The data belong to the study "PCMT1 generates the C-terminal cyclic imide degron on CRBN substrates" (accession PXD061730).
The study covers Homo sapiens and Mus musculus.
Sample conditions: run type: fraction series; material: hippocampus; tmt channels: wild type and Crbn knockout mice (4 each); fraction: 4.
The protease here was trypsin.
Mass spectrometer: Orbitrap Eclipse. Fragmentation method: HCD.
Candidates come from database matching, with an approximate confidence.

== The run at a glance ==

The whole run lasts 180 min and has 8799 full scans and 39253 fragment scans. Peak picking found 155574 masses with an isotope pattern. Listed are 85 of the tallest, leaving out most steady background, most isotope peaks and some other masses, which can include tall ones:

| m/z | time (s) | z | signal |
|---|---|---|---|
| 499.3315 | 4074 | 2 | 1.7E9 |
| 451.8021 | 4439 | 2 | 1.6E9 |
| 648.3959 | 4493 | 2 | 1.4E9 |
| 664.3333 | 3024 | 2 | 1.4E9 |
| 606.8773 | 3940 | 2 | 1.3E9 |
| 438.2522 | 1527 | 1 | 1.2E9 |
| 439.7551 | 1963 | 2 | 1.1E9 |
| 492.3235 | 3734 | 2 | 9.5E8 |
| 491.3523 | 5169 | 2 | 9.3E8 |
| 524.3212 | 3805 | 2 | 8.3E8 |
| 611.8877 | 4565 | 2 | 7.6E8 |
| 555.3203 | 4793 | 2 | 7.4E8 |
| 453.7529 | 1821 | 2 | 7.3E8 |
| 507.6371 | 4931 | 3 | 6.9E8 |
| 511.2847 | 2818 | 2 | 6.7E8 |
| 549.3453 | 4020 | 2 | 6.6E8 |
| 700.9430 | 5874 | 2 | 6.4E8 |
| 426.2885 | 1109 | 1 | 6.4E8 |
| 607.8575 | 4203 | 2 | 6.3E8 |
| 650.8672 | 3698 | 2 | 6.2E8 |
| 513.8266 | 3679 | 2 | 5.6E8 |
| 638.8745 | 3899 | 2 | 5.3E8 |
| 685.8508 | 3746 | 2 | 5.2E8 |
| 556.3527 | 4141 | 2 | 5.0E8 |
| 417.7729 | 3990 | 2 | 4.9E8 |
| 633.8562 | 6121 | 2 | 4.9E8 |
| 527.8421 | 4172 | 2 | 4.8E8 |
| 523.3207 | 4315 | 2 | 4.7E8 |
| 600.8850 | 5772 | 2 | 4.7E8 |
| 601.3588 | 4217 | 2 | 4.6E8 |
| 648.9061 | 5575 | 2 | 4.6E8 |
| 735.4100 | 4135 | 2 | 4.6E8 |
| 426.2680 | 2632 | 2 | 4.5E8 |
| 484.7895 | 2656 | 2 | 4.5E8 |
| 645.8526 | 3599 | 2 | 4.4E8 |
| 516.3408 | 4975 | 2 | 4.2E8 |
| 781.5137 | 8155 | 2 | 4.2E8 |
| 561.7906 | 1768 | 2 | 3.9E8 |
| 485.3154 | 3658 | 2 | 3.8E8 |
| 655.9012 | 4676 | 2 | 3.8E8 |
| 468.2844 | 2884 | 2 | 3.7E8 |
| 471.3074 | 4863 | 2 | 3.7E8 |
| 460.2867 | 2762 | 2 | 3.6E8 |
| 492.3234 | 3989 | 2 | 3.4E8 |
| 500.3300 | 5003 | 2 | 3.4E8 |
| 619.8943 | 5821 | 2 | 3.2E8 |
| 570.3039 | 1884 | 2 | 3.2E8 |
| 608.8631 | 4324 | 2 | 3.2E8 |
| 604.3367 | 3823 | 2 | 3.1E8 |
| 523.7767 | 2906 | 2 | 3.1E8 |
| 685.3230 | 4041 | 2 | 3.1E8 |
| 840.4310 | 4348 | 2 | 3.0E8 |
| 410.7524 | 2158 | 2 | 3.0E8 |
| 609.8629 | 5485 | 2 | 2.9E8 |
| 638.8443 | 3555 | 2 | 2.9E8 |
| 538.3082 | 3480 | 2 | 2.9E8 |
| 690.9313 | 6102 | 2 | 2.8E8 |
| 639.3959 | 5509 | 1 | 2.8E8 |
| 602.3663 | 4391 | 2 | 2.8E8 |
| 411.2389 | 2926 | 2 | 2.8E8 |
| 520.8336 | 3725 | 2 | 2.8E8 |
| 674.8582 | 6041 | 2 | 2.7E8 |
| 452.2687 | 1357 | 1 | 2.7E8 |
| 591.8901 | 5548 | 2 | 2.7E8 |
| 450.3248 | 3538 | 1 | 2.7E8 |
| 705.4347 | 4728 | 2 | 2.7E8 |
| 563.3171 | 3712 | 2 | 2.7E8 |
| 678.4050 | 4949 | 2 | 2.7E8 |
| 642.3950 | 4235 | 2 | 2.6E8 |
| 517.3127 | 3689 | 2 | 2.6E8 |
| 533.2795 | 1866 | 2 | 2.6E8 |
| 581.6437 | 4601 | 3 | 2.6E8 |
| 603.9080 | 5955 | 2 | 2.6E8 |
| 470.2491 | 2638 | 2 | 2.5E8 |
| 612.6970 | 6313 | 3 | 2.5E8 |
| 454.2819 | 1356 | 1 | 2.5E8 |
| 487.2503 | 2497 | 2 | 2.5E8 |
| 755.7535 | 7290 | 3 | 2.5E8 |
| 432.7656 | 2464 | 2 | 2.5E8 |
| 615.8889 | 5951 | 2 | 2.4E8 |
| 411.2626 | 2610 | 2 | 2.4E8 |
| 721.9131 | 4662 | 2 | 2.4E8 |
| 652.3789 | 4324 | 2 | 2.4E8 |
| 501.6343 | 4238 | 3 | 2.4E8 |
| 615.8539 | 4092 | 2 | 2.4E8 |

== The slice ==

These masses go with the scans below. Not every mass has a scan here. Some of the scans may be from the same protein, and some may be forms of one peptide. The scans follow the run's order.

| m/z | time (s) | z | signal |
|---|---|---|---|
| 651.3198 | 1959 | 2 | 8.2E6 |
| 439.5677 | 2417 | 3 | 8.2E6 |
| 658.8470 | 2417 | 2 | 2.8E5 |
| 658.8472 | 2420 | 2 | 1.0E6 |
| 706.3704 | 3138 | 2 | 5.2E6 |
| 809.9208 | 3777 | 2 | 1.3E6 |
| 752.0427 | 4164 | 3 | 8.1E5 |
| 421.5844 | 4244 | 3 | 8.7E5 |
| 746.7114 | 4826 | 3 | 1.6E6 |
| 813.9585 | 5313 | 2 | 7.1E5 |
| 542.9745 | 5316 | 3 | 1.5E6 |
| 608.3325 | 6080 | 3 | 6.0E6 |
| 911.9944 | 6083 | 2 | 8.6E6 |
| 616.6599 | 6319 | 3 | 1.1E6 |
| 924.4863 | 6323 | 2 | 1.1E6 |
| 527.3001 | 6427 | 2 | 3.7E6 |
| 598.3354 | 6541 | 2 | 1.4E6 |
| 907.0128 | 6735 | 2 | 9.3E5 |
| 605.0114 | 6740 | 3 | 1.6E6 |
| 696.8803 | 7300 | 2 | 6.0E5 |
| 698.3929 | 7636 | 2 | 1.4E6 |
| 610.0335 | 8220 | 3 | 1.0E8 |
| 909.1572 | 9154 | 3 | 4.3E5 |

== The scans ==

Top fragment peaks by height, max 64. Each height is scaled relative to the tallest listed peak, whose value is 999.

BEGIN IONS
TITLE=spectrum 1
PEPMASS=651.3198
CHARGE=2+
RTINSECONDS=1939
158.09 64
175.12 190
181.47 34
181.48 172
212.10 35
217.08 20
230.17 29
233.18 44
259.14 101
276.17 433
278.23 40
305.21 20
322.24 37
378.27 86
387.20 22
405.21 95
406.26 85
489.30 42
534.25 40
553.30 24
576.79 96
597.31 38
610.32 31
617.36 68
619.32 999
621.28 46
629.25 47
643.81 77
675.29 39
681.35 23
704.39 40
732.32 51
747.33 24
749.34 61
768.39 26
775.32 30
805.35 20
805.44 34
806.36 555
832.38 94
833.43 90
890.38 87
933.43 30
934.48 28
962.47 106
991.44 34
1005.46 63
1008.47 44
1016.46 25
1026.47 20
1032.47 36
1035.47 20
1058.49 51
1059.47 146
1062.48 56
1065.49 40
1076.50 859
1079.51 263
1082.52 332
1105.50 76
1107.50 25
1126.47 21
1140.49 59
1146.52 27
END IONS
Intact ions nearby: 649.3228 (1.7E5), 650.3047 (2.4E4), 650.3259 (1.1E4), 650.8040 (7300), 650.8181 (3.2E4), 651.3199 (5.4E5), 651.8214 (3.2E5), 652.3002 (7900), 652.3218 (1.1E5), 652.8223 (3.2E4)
Assignment: (tmtpro)-TM(ox)QSEETR, confident, 99%
Protein: Calcium/calmodulin-dependent protein kinase type II subunit delta (Camk2d, Q6PHZ2)
Peaks accounted for: y1+ = 175.12; y2+ = 276.17; y3+ = 405.21; y4+ = 534.25; y5+ = 621.28; y6+ = 749.34; b1+ = 406.26; b2+ = 553.30; b3+ = 681.35; b4+ = 768.39; b6+ = 1026.47; y1-NH3+ = 158.09; y2-NH3+ = 259.14; y3-H2O+ = 387.20; y6-NH3+ = 732.32; y7-CH4SO+ = 832.38; b2-CH4SO+ = 489.30; b3-CH4SO+ = 617.36; b4-CH4SO+ = 704.39; b5-CH4SO+ = 833.43; b6-CH4SO+ = 962.47; b6-H2O+ = 1008.47; a1+ = 378.27; p-CH4SO++ = 619.32; whole tag = 305.21

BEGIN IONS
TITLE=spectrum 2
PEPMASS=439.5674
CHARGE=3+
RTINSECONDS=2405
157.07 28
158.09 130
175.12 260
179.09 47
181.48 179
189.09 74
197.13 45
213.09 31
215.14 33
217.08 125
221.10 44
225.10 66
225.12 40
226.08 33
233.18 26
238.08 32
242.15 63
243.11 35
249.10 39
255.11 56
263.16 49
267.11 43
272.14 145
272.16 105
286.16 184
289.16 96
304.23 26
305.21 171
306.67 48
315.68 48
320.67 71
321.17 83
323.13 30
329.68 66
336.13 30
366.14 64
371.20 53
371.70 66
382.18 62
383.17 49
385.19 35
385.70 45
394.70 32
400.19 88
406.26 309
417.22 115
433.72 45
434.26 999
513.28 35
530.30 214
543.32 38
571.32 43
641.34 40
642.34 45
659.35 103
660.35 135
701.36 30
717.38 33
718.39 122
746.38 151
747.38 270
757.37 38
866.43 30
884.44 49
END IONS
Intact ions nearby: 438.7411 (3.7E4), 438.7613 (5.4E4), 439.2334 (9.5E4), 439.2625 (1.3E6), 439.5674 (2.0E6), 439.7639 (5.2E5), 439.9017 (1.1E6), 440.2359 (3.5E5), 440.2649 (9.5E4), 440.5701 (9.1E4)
Assignment: (tmtpro)-EHSELQNR, confident, 99%
Protein: B-cell receptor-associated protein 29 (Bcap29, Q61334)
Peaks accounted for: y1+ = 175.12; y2+ = 289.16; y3+ = 417.22; y4+ = 530.30; y5+ = 659.35; y6+ = 746.38; b1+ = 434.26; b2+ = 571.32; b2++ = 286.16; b3++ = 329.68; y1-NH3+ = 158.09; y2-NH3+ = 272.14; y3-NH3+ = 400.19; y4-NH3+ = 513.28; y5-H2O+ = 641.34; y5-H2O++ = 321.17; b3-H2O++ = 320.67; b4-H2O++ = 385.19; a1+ = 406.26; a2+ = 543.32; int. SE-CO = 189.09; int. SE = 217.08; int. HS = 225.10; int. LQ = 242.15; int. QN = 243.11; int. ELQ = 371.20; whole tag = 305.21

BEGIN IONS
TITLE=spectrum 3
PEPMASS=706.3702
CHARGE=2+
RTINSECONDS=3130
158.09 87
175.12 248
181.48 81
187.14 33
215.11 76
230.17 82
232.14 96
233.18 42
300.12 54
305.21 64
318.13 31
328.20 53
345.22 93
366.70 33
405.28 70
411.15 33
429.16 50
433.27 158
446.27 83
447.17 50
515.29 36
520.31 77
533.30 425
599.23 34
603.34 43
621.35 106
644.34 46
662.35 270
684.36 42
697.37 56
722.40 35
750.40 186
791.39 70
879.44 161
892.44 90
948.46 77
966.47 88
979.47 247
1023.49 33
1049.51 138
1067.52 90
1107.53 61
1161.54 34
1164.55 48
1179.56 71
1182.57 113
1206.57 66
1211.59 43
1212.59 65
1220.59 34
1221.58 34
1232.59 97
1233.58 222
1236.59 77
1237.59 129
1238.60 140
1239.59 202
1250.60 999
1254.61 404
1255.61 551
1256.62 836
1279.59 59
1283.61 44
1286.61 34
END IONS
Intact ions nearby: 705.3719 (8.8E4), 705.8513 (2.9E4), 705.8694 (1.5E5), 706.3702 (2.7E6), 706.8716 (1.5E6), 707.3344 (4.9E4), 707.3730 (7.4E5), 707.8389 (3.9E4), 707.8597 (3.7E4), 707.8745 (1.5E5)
Assignment: (tmtpro)-QSTEESTIGR, confident, 99%
Protein: Zinc transporter ZIP10 (Slc39a10, Q6P5F6)
Peaks accounted for: y1+ = 175.12; y2+ = 232.14; y3+ = 345.22; y4+ = 446.27; y5+ = 533.30; y6+ = 662.35; y7+ = 791.39; y8+ = 892.44; y9+ = 979.47; b1+ = 433.27; b2+ = 520.31; b3+ = 621.35; b4+ = 750.40; b5+ = 879.44; b6+ = 966.47; b7+ = 1067.52; y1-NH3+ = 158.09; y2-NH3+ = 215.11; y3-NH3+ = 328.20; y5-H2O+ = 515.29; y6-H2O+ = 644.34; b3-H2O+ = 603.34; b6-H2O+ = 948.46; b7-H2O+ = 1049.51; b9-NH3+ = 1220.59; a1+ = 405.28; a4+ = 722.40; p-H2O++ = 697.37; int. STE-H2O = 300.12; int. STE = 318.13; int. STEE = 447.17; whole tag = 305.21; b9-NH3+ isotope = 1221.58

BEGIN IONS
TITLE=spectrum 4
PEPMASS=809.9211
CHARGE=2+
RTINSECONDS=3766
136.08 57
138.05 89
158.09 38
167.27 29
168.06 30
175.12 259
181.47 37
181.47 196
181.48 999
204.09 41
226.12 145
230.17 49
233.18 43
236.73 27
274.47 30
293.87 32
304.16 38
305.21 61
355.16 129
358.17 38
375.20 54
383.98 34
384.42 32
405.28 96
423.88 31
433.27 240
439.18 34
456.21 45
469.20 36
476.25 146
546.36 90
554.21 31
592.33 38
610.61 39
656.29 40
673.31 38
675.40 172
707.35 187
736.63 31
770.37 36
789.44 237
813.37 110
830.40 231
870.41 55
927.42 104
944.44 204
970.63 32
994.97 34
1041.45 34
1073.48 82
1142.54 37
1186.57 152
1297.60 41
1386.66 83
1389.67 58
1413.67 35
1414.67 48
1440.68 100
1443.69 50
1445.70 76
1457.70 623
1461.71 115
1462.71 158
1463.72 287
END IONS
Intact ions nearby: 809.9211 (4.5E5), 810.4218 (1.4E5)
Assignment: (tmtpro)-QLENPQETAER, confident, 99%
Protein: Probable arginine--tRNA ligase, mitochondrial (Rars2, Q3U186)
Peaks accounted for: y1+ = 175.12; y2+ = 304.16; y3+ = 375.20; y4+ = 476.25; y7+ = 830.40; y8+ = 944.44; y9+ = 1073.48; y10+ = 1186.57; b1+ = 433.27; b2+ = 546.36; b3+ = 675.40; b4+ = 789.44; y1-NH3+ = 158.09; y3-NH3+ = 358.17; y7-NH3+ = 813.37; y8-NH3+ = 927.42; a1+ = 405.28; int. PQE = 355.16; int. PQET = 456.21; int. ENPQ = 469.20; int. PQETAE = 656.29; whole tag = 305.21

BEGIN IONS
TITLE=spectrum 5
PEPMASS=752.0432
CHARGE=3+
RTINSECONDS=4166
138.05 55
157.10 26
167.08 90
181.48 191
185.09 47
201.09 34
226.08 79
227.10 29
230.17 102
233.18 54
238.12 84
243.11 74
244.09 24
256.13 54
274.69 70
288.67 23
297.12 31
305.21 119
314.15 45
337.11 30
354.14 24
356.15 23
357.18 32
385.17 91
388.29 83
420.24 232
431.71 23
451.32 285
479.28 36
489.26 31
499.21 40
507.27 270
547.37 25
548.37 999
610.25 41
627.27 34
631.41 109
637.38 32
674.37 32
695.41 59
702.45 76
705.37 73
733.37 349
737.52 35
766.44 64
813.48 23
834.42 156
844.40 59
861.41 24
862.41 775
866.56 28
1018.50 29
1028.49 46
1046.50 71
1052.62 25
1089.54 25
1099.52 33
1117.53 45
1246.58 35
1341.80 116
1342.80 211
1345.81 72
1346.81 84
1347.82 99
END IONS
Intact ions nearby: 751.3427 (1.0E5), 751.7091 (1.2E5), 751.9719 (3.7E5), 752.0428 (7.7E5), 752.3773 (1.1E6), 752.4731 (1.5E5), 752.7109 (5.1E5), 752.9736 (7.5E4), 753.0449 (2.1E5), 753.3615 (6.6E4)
Assignment: (tmtpro)-DSPEEPSAENQAM(ox)PK(tmtpro), confident, 99%
Protein: Neurabin-1 (Ppp1r9a, H3BJD6)
Peaks accounted for: y1+ = 451.32; y2+ = 548.37; y2++ = 274.69; y3+ = 695.41; y4+ = 766.44; b1+ = 420.24; b2+ = 507.27; b4+ = 733.37; b5+ = 862.41; b7+ = 1046.50; b8+ = 1117.53; b9+ = 1246.58; y3-CH4SO+ = 631.41; y4-CH4SO+ = 702.45; b2-H2O+ = 489.26; b5-H2O+ = 844.40; b7-H2O+ = 1028.49; b8-H2O+ = 1099.52; a2+ = 479.28; a4+ = 705.37; a5+ = 834.42; a7+ = 1018.50; a8+ = 1089.54; int. SP-CO = 157.10; int. SP-H2O = 167.08; int. SP = 185.09; int. AE = 201.09; int. EN-H2O = 226.08; int. PE = 227.10; int. PSA-H2O = 238.12; int. NQ = 243.11; int. EN = 244.09; int. PSA = 256.13; int. NQA = 314.15; int. PEE = 356.15; int. EPSA = 385.17; int. PSAEN = 499.21; int. PSAENQ = 627.27; whole tag = 305.21

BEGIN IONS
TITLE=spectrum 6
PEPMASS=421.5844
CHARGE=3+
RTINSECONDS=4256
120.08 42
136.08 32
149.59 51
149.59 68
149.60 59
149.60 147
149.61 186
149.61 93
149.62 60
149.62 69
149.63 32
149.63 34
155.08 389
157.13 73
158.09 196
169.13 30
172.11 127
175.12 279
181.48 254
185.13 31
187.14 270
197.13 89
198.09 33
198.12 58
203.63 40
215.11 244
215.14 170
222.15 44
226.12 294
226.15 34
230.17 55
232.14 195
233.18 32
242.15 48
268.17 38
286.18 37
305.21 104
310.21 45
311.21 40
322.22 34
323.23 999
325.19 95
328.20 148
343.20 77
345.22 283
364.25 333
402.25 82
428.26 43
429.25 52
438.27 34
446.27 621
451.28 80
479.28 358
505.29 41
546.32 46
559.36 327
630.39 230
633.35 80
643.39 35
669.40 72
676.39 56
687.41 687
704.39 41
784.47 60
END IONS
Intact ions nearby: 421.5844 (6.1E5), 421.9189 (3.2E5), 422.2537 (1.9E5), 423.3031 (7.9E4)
Assignment: none found

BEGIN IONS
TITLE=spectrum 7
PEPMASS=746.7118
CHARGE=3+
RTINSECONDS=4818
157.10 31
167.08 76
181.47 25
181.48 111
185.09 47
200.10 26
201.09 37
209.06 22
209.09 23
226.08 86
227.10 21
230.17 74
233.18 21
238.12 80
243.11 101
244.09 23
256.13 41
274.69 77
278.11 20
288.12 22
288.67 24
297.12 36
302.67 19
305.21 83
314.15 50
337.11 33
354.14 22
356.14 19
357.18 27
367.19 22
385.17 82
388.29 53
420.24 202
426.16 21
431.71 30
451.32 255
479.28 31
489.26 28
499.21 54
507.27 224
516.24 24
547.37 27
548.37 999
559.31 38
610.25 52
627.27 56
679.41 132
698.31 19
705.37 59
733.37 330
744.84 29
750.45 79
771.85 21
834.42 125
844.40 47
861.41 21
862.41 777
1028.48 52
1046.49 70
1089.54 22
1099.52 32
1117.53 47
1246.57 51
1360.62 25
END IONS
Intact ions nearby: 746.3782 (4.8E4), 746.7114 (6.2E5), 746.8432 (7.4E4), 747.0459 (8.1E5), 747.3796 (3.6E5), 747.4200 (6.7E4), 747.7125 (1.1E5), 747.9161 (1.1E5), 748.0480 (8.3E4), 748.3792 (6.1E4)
Relative to scan 5, the neutral mass is about 15.99 Da lighter. Shared peaks include scan 5's b4+, b5+, b7+, b8+, b9+, y1+, y2+ and y2++. Shifted by that mass: scan 5's y3+ to 679.41, y4+ to 750.45.
Assignment: (tmtpro)-DSPEEPSAENQAMPK(tmtpro), confident, 99%
Protein: Neurabin-1 (Ppp1r9a, H3BJD6)
Peaks accounted for: y1+ = 451.32; y2+ = 548.37; y2++ = 274.69; y3+ = 679.41; y4+ = 750.45; b1+ = 420.24; b2+ = 507.27; b4+ = 733.37; b5+ = 862.41; b7+ = 1046.49; b8+ = 1117.53; b9+ = 1246.57; b10+ = 1360.62; b2-H2O+ = 489.26; b5-H2O+ = 844.40; b7-H2O+ = 1028.48; b8-H2O+ = 1099.52; a2+ = 479.28; a4+ = 705.37; a5+ = 834.42; a8+ = 1089.54; int. SP-CO = 157.10; int. SP-H2O = 167.08; int. SP = 185.09; int. QA = 200.10; int. AE = 201.09; int. PE-H2O = 209.09; int. EN-H2O = 226.08; int. PE = 227.10; int. PSA-H2O = 238.12; int. NQ = 243.11; int. EN = 244.09; int. PSA = 256.13; int. SAE = 288.12; int. NQA = 314.15; int. PEE = 356.14; int. EPSA = 385.17; int. PSAEN = 499.21; int. PSAENQ = 627.27; whole tag = 305.21

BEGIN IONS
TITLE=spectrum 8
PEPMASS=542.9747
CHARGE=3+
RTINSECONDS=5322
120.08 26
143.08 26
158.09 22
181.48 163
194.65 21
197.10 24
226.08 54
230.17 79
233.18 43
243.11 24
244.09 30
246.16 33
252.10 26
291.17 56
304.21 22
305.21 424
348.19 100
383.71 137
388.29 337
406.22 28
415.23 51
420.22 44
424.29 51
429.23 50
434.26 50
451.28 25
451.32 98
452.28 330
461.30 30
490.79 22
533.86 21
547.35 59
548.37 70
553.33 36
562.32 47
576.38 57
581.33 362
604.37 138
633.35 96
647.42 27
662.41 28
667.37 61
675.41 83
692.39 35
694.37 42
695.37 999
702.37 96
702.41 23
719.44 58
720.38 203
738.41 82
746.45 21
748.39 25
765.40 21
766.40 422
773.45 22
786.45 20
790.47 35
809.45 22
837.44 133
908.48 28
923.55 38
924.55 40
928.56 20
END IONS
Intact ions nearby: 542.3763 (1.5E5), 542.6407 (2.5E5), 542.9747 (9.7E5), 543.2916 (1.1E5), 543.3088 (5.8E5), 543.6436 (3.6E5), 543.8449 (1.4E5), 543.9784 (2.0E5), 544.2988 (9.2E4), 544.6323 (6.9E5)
Assignment: (tmtpro)-FENAAAGNK(tmtpro)P, confident, 99%
Protein: Actin-related protein 2/3 complex subunit 2 (Arpc2, Q9CVB6)
Peaks accounted for: y2+ = 548.37; y3+ = 662.41; y4+ = 719.44; y5+ = 790.47; b1+ = 452.28; b2+ = 581.33; b3+ = 695.37; b4+ = 766.40; b5+ = 837.44; b6+ = 908.48; y4-NH3+ = 702.41; y5-NH3+ = 773.45; b4-H2O+ = 748.39; a1+ = 424.29; a2+ = 553.33; a3+ = 667.37; a4+ = 738.41; a5+ = 809.45; int. AA = 143.08; int. EN-H2O = 226.08; int. AGN = 243.11; int. EN = 244.09; int. NK(tmtpro) = 547.35; int. GNK(tmtpro) = 604.37; int. AGNK(tmtpro) = 675.41; immonium F = 120.08; whole tag = 305.21

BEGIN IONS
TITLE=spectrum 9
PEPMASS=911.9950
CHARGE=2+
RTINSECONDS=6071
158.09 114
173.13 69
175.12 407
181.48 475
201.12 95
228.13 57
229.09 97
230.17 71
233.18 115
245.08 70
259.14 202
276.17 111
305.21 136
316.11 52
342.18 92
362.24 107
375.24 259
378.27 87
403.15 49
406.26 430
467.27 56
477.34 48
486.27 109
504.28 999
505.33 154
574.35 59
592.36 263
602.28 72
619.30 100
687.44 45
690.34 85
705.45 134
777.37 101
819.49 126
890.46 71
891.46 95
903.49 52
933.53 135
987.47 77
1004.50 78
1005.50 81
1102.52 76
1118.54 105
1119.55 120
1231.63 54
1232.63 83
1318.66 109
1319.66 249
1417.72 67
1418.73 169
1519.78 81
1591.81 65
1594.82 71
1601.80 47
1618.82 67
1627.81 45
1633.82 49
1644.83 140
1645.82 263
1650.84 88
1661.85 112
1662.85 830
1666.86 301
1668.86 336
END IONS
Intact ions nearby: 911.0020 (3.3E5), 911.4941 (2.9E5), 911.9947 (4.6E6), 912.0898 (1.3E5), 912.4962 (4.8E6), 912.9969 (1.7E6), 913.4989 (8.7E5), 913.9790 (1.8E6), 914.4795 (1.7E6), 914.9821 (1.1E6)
Assignment: (tmtpro)-TVSLNNLSADEVTR, confident, 99%
Protein: NADH dehydrogenase [ubiquinone] 1 alpha subcomplex subunit 2 (Ndufa2, Q9CQ75)
Peaks accounted for: y1+ = 175.12; y2+ = 276.17; y3+ = 375.24; y4+ = 504.28; y5+ = 619.30; y6+ = 690.34; y7+ = 777.37; y8+ = 890.46; y9+ = 1004.50; y10+ = 1118.54; y11+ = 1231.63; y12+ = 1318.66; y13+ = 1417.72; b1+ = 406.26; b2+ = 505.33; b3+ = 592.36; b4+ = 705.45; b5+ = 819.49; b6+ = 933.53; y1-NH3+ = 158.09; y2-NH3+ = 259.14; y4-H2O+ = 486.27; y5-NH3+ = 602.28; y9-NH3+ = 987.47; b3-H2O+ = 574.35; b4-H2O+ = 687.44; a1+ = 378.27; a2+ = 477.34; p-NH3++ = 903.49; int. SL-CO = 173.13; int. SL = 201.12; int. LN = 228.13; int. NN = 229.09; int. DE = 245.08; int. ADE = 316.11; int. LNN = 342.18; int. SADE = 403.15; whole tag = 305.21; y9+ isotope = 1005.50; y10+ isotope = 1119.55

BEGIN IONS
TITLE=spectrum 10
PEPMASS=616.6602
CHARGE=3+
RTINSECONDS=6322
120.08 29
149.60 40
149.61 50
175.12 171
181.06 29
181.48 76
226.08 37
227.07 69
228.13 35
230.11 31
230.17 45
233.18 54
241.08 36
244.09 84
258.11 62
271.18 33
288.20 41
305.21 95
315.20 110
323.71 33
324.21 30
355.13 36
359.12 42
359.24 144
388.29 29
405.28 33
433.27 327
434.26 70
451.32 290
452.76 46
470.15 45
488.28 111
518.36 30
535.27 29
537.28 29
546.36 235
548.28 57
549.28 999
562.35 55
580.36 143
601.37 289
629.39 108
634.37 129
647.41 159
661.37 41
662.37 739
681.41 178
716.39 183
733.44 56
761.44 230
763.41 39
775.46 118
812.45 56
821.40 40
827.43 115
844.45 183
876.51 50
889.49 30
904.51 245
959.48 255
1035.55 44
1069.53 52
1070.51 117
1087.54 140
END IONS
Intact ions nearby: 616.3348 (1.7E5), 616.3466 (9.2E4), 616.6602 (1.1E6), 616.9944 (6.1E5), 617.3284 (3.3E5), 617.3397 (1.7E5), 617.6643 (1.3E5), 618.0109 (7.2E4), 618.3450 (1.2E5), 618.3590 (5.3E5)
Assignment: (tmtpro)-EDLVQDQDLEAIR, confident, 99%
Protein: Protein zer-1 homolog (Zer1, Q80ZJ6)
Peaks accounted for: y1+ = 175.12; y2+ = 288.20; y3+ = 359.24; y4+ = 488.28; y5+ = 601.37; y6+ = 716.39; y7+ = 844.45; y8+ = 959.48; y9+ = 1087.54; b1+ = 434.26; b2+ = 549.28; b3+ = 662.37; b4+ = 761.44; b5+ = 889.49; y2-NH3+ = 271.18; y7-NH3+ = 827.43; y9-H2O+ = 1069.53; y9-NH3+ = 1070.51; y9-H2O++ = 535.27; a3+ = 634.37; a4+ = 733.44; int. VQ = 228.13; int. QD = 244.09; int. DQD = 359.12; whole tag = 305.21

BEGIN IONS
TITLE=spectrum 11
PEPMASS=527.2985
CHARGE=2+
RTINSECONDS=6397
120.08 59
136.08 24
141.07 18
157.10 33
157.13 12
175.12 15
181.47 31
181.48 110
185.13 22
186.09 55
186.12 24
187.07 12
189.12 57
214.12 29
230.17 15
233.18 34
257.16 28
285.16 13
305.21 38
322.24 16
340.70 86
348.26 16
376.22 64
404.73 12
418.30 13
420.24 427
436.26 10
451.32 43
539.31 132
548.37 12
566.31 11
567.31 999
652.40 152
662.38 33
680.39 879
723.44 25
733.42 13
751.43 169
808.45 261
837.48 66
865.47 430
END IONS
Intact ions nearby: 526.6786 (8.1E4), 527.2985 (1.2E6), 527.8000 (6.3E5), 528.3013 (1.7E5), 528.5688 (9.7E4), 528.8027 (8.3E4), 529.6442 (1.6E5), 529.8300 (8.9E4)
Assignment: (tmtpro)-DFLAGGVA, confident, 99%
Protein: ADP/ATP translocase 2 (Slc25a5, P51881) (or a close relative)
Peaks accounted for: y2+ = 189.12; b1+ = 420.24; b2+ = 567.31; b3+ = 680.39; b4+ = 751.43; b5+ = 808.45; b6+ = 865.47; y4-H2O+ = 285.16; b3-H2O+ = 662.38; b4-H2O+ = 733.42; a2+ = 539.31; a3+ = 652.40; a4+ = 723.44; a6+ = 837.48; int. GV = 157.10; int. LA-CO = 157.13; int. LA = 185.13; int. AGG = 186.09; int. GGV = 214.12; immonium F = 120.08; whole tag = 305.21

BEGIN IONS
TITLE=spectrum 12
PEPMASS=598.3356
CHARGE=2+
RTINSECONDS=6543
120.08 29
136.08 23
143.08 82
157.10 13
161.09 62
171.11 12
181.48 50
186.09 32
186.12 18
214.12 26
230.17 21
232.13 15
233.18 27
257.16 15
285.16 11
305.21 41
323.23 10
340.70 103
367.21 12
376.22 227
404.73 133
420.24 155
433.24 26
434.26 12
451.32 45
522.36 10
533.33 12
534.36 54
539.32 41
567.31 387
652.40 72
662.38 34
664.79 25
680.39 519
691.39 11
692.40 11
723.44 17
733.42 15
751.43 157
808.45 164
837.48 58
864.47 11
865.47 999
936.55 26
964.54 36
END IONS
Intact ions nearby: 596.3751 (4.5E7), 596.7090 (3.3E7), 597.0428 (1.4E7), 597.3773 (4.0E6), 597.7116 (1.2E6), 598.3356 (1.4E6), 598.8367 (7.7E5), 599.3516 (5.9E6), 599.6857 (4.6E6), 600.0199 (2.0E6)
Against scan 11, this peptide measures about 142.07 Da heavier. Recurring here: that scan's b1+, b2+, b3+, b4+, b5+ and b6+.
Assignment: (tmtpro)-DFLAGGVAAA, confident, 99%
Protein: ADP/ATP translocase 2 (Slc25a5, P51881) (or a close relative)
Peaks accounted for: y2+ = 161.09; y3+ = 232.13; b1+ = 420.24; b2+ = 567.31; b3+ = 680.39; b4+ = 751.43; b5+ = 808.45; b6+ = 865.47; b7+ = 964.54; y2-H2O+ = 143.08; y3-H2O+ = 214.12; b3-H2O+ = 662.38; b4-H2O+ = 733.42; a2+ = 539.32; a3+ = 652.40; a4+ = 723.44; a6+ = 837.48; a7+ = 936.55; int. GV = 157.10; int. VA = 171.11; int. AGG = 186.09; int. AGGV = 285.16; immonium F = 120.08; whole tag = 305.21

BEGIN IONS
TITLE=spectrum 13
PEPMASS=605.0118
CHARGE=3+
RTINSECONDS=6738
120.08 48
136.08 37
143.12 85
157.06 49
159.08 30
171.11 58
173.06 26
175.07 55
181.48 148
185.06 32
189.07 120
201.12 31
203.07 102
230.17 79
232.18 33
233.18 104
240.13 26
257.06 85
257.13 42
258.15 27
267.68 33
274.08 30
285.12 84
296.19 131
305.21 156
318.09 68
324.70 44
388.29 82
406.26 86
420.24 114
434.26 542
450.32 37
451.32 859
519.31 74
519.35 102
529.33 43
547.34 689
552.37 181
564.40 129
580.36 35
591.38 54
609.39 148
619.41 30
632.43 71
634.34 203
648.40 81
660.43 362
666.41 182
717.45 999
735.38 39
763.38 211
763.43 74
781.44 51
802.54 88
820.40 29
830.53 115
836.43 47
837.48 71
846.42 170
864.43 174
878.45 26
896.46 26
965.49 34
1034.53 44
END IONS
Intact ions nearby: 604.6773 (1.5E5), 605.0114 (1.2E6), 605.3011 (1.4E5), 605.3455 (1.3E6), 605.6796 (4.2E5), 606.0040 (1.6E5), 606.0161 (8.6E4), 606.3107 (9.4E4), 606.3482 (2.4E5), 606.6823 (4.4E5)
Assignment: (tmtpro)-ELLGLSDDGGTK(tmtpro), confident, 99%
Protein: GTPase-activating Rap/Ran-GAP domain-like protein 3 (Garnl3, Q3V0G7)
Peaks accounted for: y1+ = 451.32; y2+ = 552.37; y3+ = 609.39; y4+ = 666.41; y5+ = 781.44; y6+ = 896.46; b1+ = 434.26; b2+ = 547.34; b3+ = 660.43; b4+ = 717.45; b5+ = 830.53; y2-H2O++ = 267.68; y3-H2O+ = 591.38; y3-H2O++ = 296.19; y4-H2O+ = 648.40; y4-H2O++ = 324.70; y5-H2O+ = 763.43; y6-H2O+ = 878.45; y7-H2O+ = 965.49; b2-H2O+ = 529.33; a1+ = 406.26; a2+ = 519.35; a3+ = 632.43; a5+ = 802.54; int. LG-CO = 143.12; int. GT = 159.08; int. LG = 171.11; int. DG = 173.06; int. SD-CO = 175.07; int. SD-H2O = 185.06; int. LS = 201.12; int. SD = 203.07; int. GLS-H2O = 240.13; int. GLS = 258.15; int. SDD = 318.09; whole tag = 305.21

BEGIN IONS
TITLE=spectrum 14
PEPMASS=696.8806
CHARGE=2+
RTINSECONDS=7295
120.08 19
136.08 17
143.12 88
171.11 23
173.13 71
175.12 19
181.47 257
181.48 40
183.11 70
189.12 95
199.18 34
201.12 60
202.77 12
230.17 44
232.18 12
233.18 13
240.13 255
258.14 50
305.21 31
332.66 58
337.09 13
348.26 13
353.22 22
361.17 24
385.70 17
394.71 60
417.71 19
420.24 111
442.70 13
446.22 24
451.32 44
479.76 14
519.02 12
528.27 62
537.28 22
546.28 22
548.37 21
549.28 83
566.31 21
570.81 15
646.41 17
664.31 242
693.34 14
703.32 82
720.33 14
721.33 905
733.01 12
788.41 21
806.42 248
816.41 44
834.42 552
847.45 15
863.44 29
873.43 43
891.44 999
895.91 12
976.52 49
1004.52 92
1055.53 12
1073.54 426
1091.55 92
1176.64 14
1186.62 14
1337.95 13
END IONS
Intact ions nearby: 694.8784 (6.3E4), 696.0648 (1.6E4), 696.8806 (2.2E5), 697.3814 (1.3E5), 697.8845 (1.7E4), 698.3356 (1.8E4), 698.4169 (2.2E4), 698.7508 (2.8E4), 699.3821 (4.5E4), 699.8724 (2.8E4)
Assignment: (tmtpro)-DEDGLGISIIG, confident, 99%
Protein: Neurabin-1 (Ppp1r9a, H3BJD6)
Peaks accounted for: y2+ = 189.12; b1+ = 420.24; b2+ = 549.28; b3+ = 664.31; b4+ = 721.33; b5+ = 834.42; b6+ = 891.44; b7+ = 1004.52; b8+ = 1091.55; y2-H2O+ = 171.11; b4-H2O+ = 703.32; b5-H2O+ = 816.41; b6-H2O+ = 873.43; b8-H2O+ = 1073.54; b9-H2O+ = 1186.62; a4+ = 693.34; a5+ = 806.42; a6+ = 863.44; a7+ = 976.52; int. IS-CO = 173.13; int. IS-H2O = 183.11; int. IS = 201.12; int. GIS-H2O = 240.13; int. GIS = 258.14; whole tag = 305.21

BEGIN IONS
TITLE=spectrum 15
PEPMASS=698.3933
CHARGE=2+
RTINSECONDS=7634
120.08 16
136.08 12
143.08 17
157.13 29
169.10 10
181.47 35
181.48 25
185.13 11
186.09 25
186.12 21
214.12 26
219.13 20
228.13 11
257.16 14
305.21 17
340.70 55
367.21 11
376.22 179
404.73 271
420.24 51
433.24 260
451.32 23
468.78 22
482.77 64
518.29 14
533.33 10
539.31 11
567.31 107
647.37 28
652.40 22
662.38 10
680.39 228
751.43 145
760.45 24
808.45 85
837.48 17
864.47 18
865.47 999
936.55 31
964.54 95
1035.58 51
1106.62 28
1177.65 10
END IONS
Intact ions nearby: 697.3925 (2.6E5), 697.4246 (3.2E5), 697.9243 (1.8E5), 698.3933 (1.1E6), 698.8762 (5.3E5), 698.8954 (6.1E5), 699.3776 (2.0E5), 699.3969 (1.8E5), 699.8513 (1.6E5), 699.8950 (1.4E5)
Relative to scan 12, the neutral mass is about 200.12 Da heavier. The peaks in common include that scan's b1+, b2+, b3+, b4+, b5+, b6+ and b7+.
Assignment: (tmtpro)-DFLAGGVAAAIS, confident, 99%
Protein: ADP/ATP translocase 2 (Slc25a5, P51881)
Peaks accounted for: y2+ = 219.13; b1+ = 420.24; b2+ = 567.31; b3+ = 680.39; b4+ = 751.43; b5+ = 808.45; b6+ = 865.47; b7+ = 964.54; b8+ = 1035.58; b9+ = 1106.62; b10+ = 1177.65; b3-H2O+ = 662.38; a2+ = 539.31; a3+ = 652.40; a6+ = 837.48; a7+ = 936.55; int. AA = 143.08; int. LA-CO = 157.13; int. LA = 185.13; int. AGG = 186.09; int. GGV = 214.12; int. GVA = 228.13; immonium F = 120.08; whole tag = 305.21

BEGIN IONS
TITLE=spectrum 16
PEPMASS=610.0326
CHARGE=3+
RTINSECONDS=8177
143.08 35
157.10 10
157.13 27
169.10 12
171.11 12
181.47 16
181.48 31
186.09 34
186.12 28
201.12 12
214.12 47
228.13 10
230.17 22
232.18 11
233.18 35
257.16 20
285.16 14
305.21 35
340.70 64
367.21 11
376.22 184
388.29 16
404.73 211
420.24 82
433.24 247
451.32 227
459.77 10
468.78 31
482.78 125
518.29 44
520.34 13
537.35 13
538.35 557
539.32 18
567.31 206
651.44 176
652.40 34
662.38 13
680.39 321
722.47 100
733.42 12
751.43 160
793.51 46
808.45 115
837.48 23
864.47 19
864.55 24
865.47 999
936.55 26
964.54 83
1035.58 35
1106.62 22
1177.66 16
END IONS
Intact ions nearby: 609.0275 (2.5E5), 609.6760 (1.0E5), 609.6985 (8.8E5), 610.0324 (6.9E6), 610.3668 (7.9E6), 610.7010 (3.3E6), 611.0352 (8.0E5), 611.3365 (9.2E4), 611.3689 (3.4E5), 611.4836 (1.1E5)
Compared with scan 15, the neutral mass is about 432.30 Da heavier. Recurring here: that scan's b3+, b4+, b5+, b6+, b7+, b8+, b9+ and b10+. Shifted by that mass: that scan's y2+ to 651.44 (y3+ here).
Assignment: (tmtpro)-DFLAGGVAAAISK(tmtpro), confident, 99%
Protein: ADP/ATP translocase 2 (Slc25a5, P51881)
Peaks accounted for: y1+ = 451.32; y2+ = 538.35; y3+ = 651.44; y4+ = 722.47; y5+ = 793.51; y6+ = 864.55; b1+ = 420.24; b2+ = 567.31; b3+ = 680.39; b4+ = 751.43; b5+ = 808.45; b6+ = 865.47; b7+ = 964.54; b8+ = 1035.58; b9+ = 1106.62; b10+ = 1177.66; y2-H2O+ = 520.34; b3-H2O+ = 662.38; b4-H2O+ = 733.42; a2+ = 539.32; a3+ = 652.40; a6+ = 837.48; a7+ = 936.55; int. AA = 143.08; int. GV = 157.10; int. VA = 171.11; int. AGG = 186.09; int. IS = 201.12; int. GGV = 214.12; int. GVA = 228.13; int. AGGV = 285.16; whole tag = 305.21

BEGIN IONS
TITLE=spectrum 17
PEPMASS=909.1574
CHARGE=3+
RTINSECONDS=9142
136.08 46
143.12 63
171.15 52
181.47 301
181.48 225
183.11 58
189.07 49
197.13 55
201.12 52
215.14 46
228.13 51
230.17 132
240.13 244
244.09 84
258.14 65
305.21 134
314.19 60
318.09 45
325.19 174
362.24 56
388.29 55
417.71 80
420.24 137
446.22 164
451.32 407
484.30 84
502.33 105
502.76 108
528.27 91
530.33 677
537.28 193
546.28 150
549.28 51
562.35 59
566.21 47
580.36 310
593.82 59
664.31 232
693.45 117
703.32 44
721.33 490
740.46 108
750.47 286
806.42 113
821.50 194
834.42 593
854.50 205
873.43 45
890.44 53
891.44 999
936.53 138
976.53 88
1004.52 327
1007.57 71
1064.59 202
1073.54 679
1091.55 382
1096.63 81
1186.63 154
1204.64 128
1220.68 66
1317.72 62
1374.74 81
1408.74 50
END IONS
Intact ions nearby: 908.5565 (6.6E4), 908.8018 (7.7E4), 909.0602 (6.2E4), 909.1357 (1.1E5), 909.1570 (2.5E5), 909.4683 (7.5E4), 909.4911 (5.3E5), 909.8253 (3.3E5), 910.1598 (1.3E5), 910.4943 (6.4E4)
Relative to scan 14, this peptide measures about 1332.70 Da heavier. Shared peaks include scan 14's b1+, b2+, b3+, b4+, b5+, b6+, b7+ and b8+.
Assignment: (tmtpro)-DEDGLGISIIGMGVGADAGLEK(tmtpro), confident, 99%
Protein: Neurabin-1 (Ppp1r9a, H3BJD6)
Peaks accounted for: y1+ = 451.32; y2+ = 580.36; y3+ = 693.45; y4+ = 750.47; y5+ = 821.50; y6+ = 936.53; y7+ = 1007.57; y8+ = 1064.59; y10+ = 1220.68; y12+ = 1408.74; b1+ = 420.24; b2+ = 549.28; b3+ = 664.31; b4+ = 721.33; b5+ = 834.42; b6+ = 891.44; b7+ = 1004.52; b8+ = 1091.55; b9+ = 1204.64; b10+ = 1317.72; b11+ = 1374.74; y2-H2O+ = 562.35; b4-H2O+ = 703.32; b6-H2O+ = 873.43; b8-H2O+ = 1073.54; b9-H2O+ = 1186.63; a5+ = 806.42; a7+ = 976.53; int. IS-H2O = 183.11; int. GM = 189.07; int. IS = 201.12; int. GLG = 228.13; int. GIS-H2O = 240.13; int. GAD = 244.09; int. GIS = 258.14; whole tag = 305.21

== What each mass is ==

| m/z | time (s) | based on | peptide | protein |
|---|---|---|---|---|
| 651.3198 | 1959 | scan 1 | (tmtpro)-TM(ox)QSEETR | Camk2d |
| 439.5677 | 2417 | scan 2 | (tmtpro)-EHSELQNR | Bcap29 |
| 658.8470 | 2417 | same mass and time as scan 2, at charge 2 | (tmtpro)-EHSELQNR | Bcap29 |
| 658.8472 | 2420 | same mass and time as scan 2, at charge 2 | (tmtpro)-EHSELQNR | Bcap29 |
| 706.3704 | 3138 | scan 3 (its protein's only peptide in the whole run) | (tmtpro)-QSTEESTIGR | Slc39a10 (rests on one peptide) |
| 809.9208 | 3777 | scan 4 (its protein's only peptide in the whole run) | (tmtpro)-QLENPQETAER | Rars2 (rests on one peptide) |
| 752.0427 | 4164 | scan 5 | (tmtpro)-DSPEEPSAENQAM(ox)PK(tmtpro) | Ppp1r9a |
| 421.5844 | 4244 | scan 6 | unassigned | - |
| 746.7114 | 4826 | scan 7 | (tmtpro)-DSPEEPSAENQAMPK(tmtpro) | Ppp1r9a |
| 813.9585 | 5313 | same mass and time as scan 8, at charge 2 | (tmtpro)-FENAAAGNK(tmtpro)P | Arpc2 |
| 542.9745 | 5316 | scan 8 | (tmtpro)-FENAAAGNK(tmtpro)P | Arpc2 |
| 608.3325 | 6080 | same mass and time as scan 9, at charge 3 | (tmtpro)-TVSLNNLSADEVTR | Ndufa2 |
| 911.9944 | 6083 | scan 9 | (tmtpro)-TVSLNNLSADEVTR | Ndufa2 |
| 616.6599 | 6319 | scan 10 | (tmtpro)-EDLVQDQDLEAIR | Zer1 |
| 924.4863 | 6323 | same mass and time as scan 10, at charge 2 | (tmtpro)-EDLVQDQDLEAIR | Zer1 |
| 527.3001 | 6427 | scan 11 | (tmtpro)-DFLAGGVA | Slc25a5 (or a close relative) |
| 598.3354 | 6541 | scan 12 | (tmtpro)-DFLAGGVAAA | Slc25a5 (or a close relative) |
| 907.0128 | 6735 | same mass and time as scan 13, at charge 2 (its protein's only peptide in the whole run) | (tmtpro)-ELLGLSDDGGTK(tmtpro) | Garnl3 (rests on one peptide) |
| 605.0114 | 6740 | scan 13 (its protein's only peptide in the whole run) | (tmtpro)-ELLGLSDDGGTK(tmtpro) | Garnl3 (rests on one peptide) |
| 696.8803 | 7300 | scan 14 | (tmtpro)-DEDGLGISIIG | Ppp1r9a |
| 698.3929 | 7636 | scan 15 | (tmtpro)-DFLAGGVAAAIS | Slc25a5 |
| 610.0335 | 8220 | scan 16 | (tmtpro)-DFLAGGVAAAISK(tmtpro) | Slc25a5 |
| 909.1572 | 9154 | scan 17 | (tmtpro)-DEDGLGISIIGMGVGADAGLEK(tmtpro) | Ppp1r9a |

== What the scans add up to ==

- Scans 5, 7, 14 and 17: 3 peptides of Neurabin-1 (Ppp1r9a, H3BJD6). These scans cover residues 320-334 and 511-532 of its 1292 residues.
- Scans 11, 12, 15 and 16: 4 peptides of ADP/ATP translocase 2 (Slc25a5, P51881). These scans cover residues 11-23 of its 298 residues. 2 of the peptides could also come from a close relative.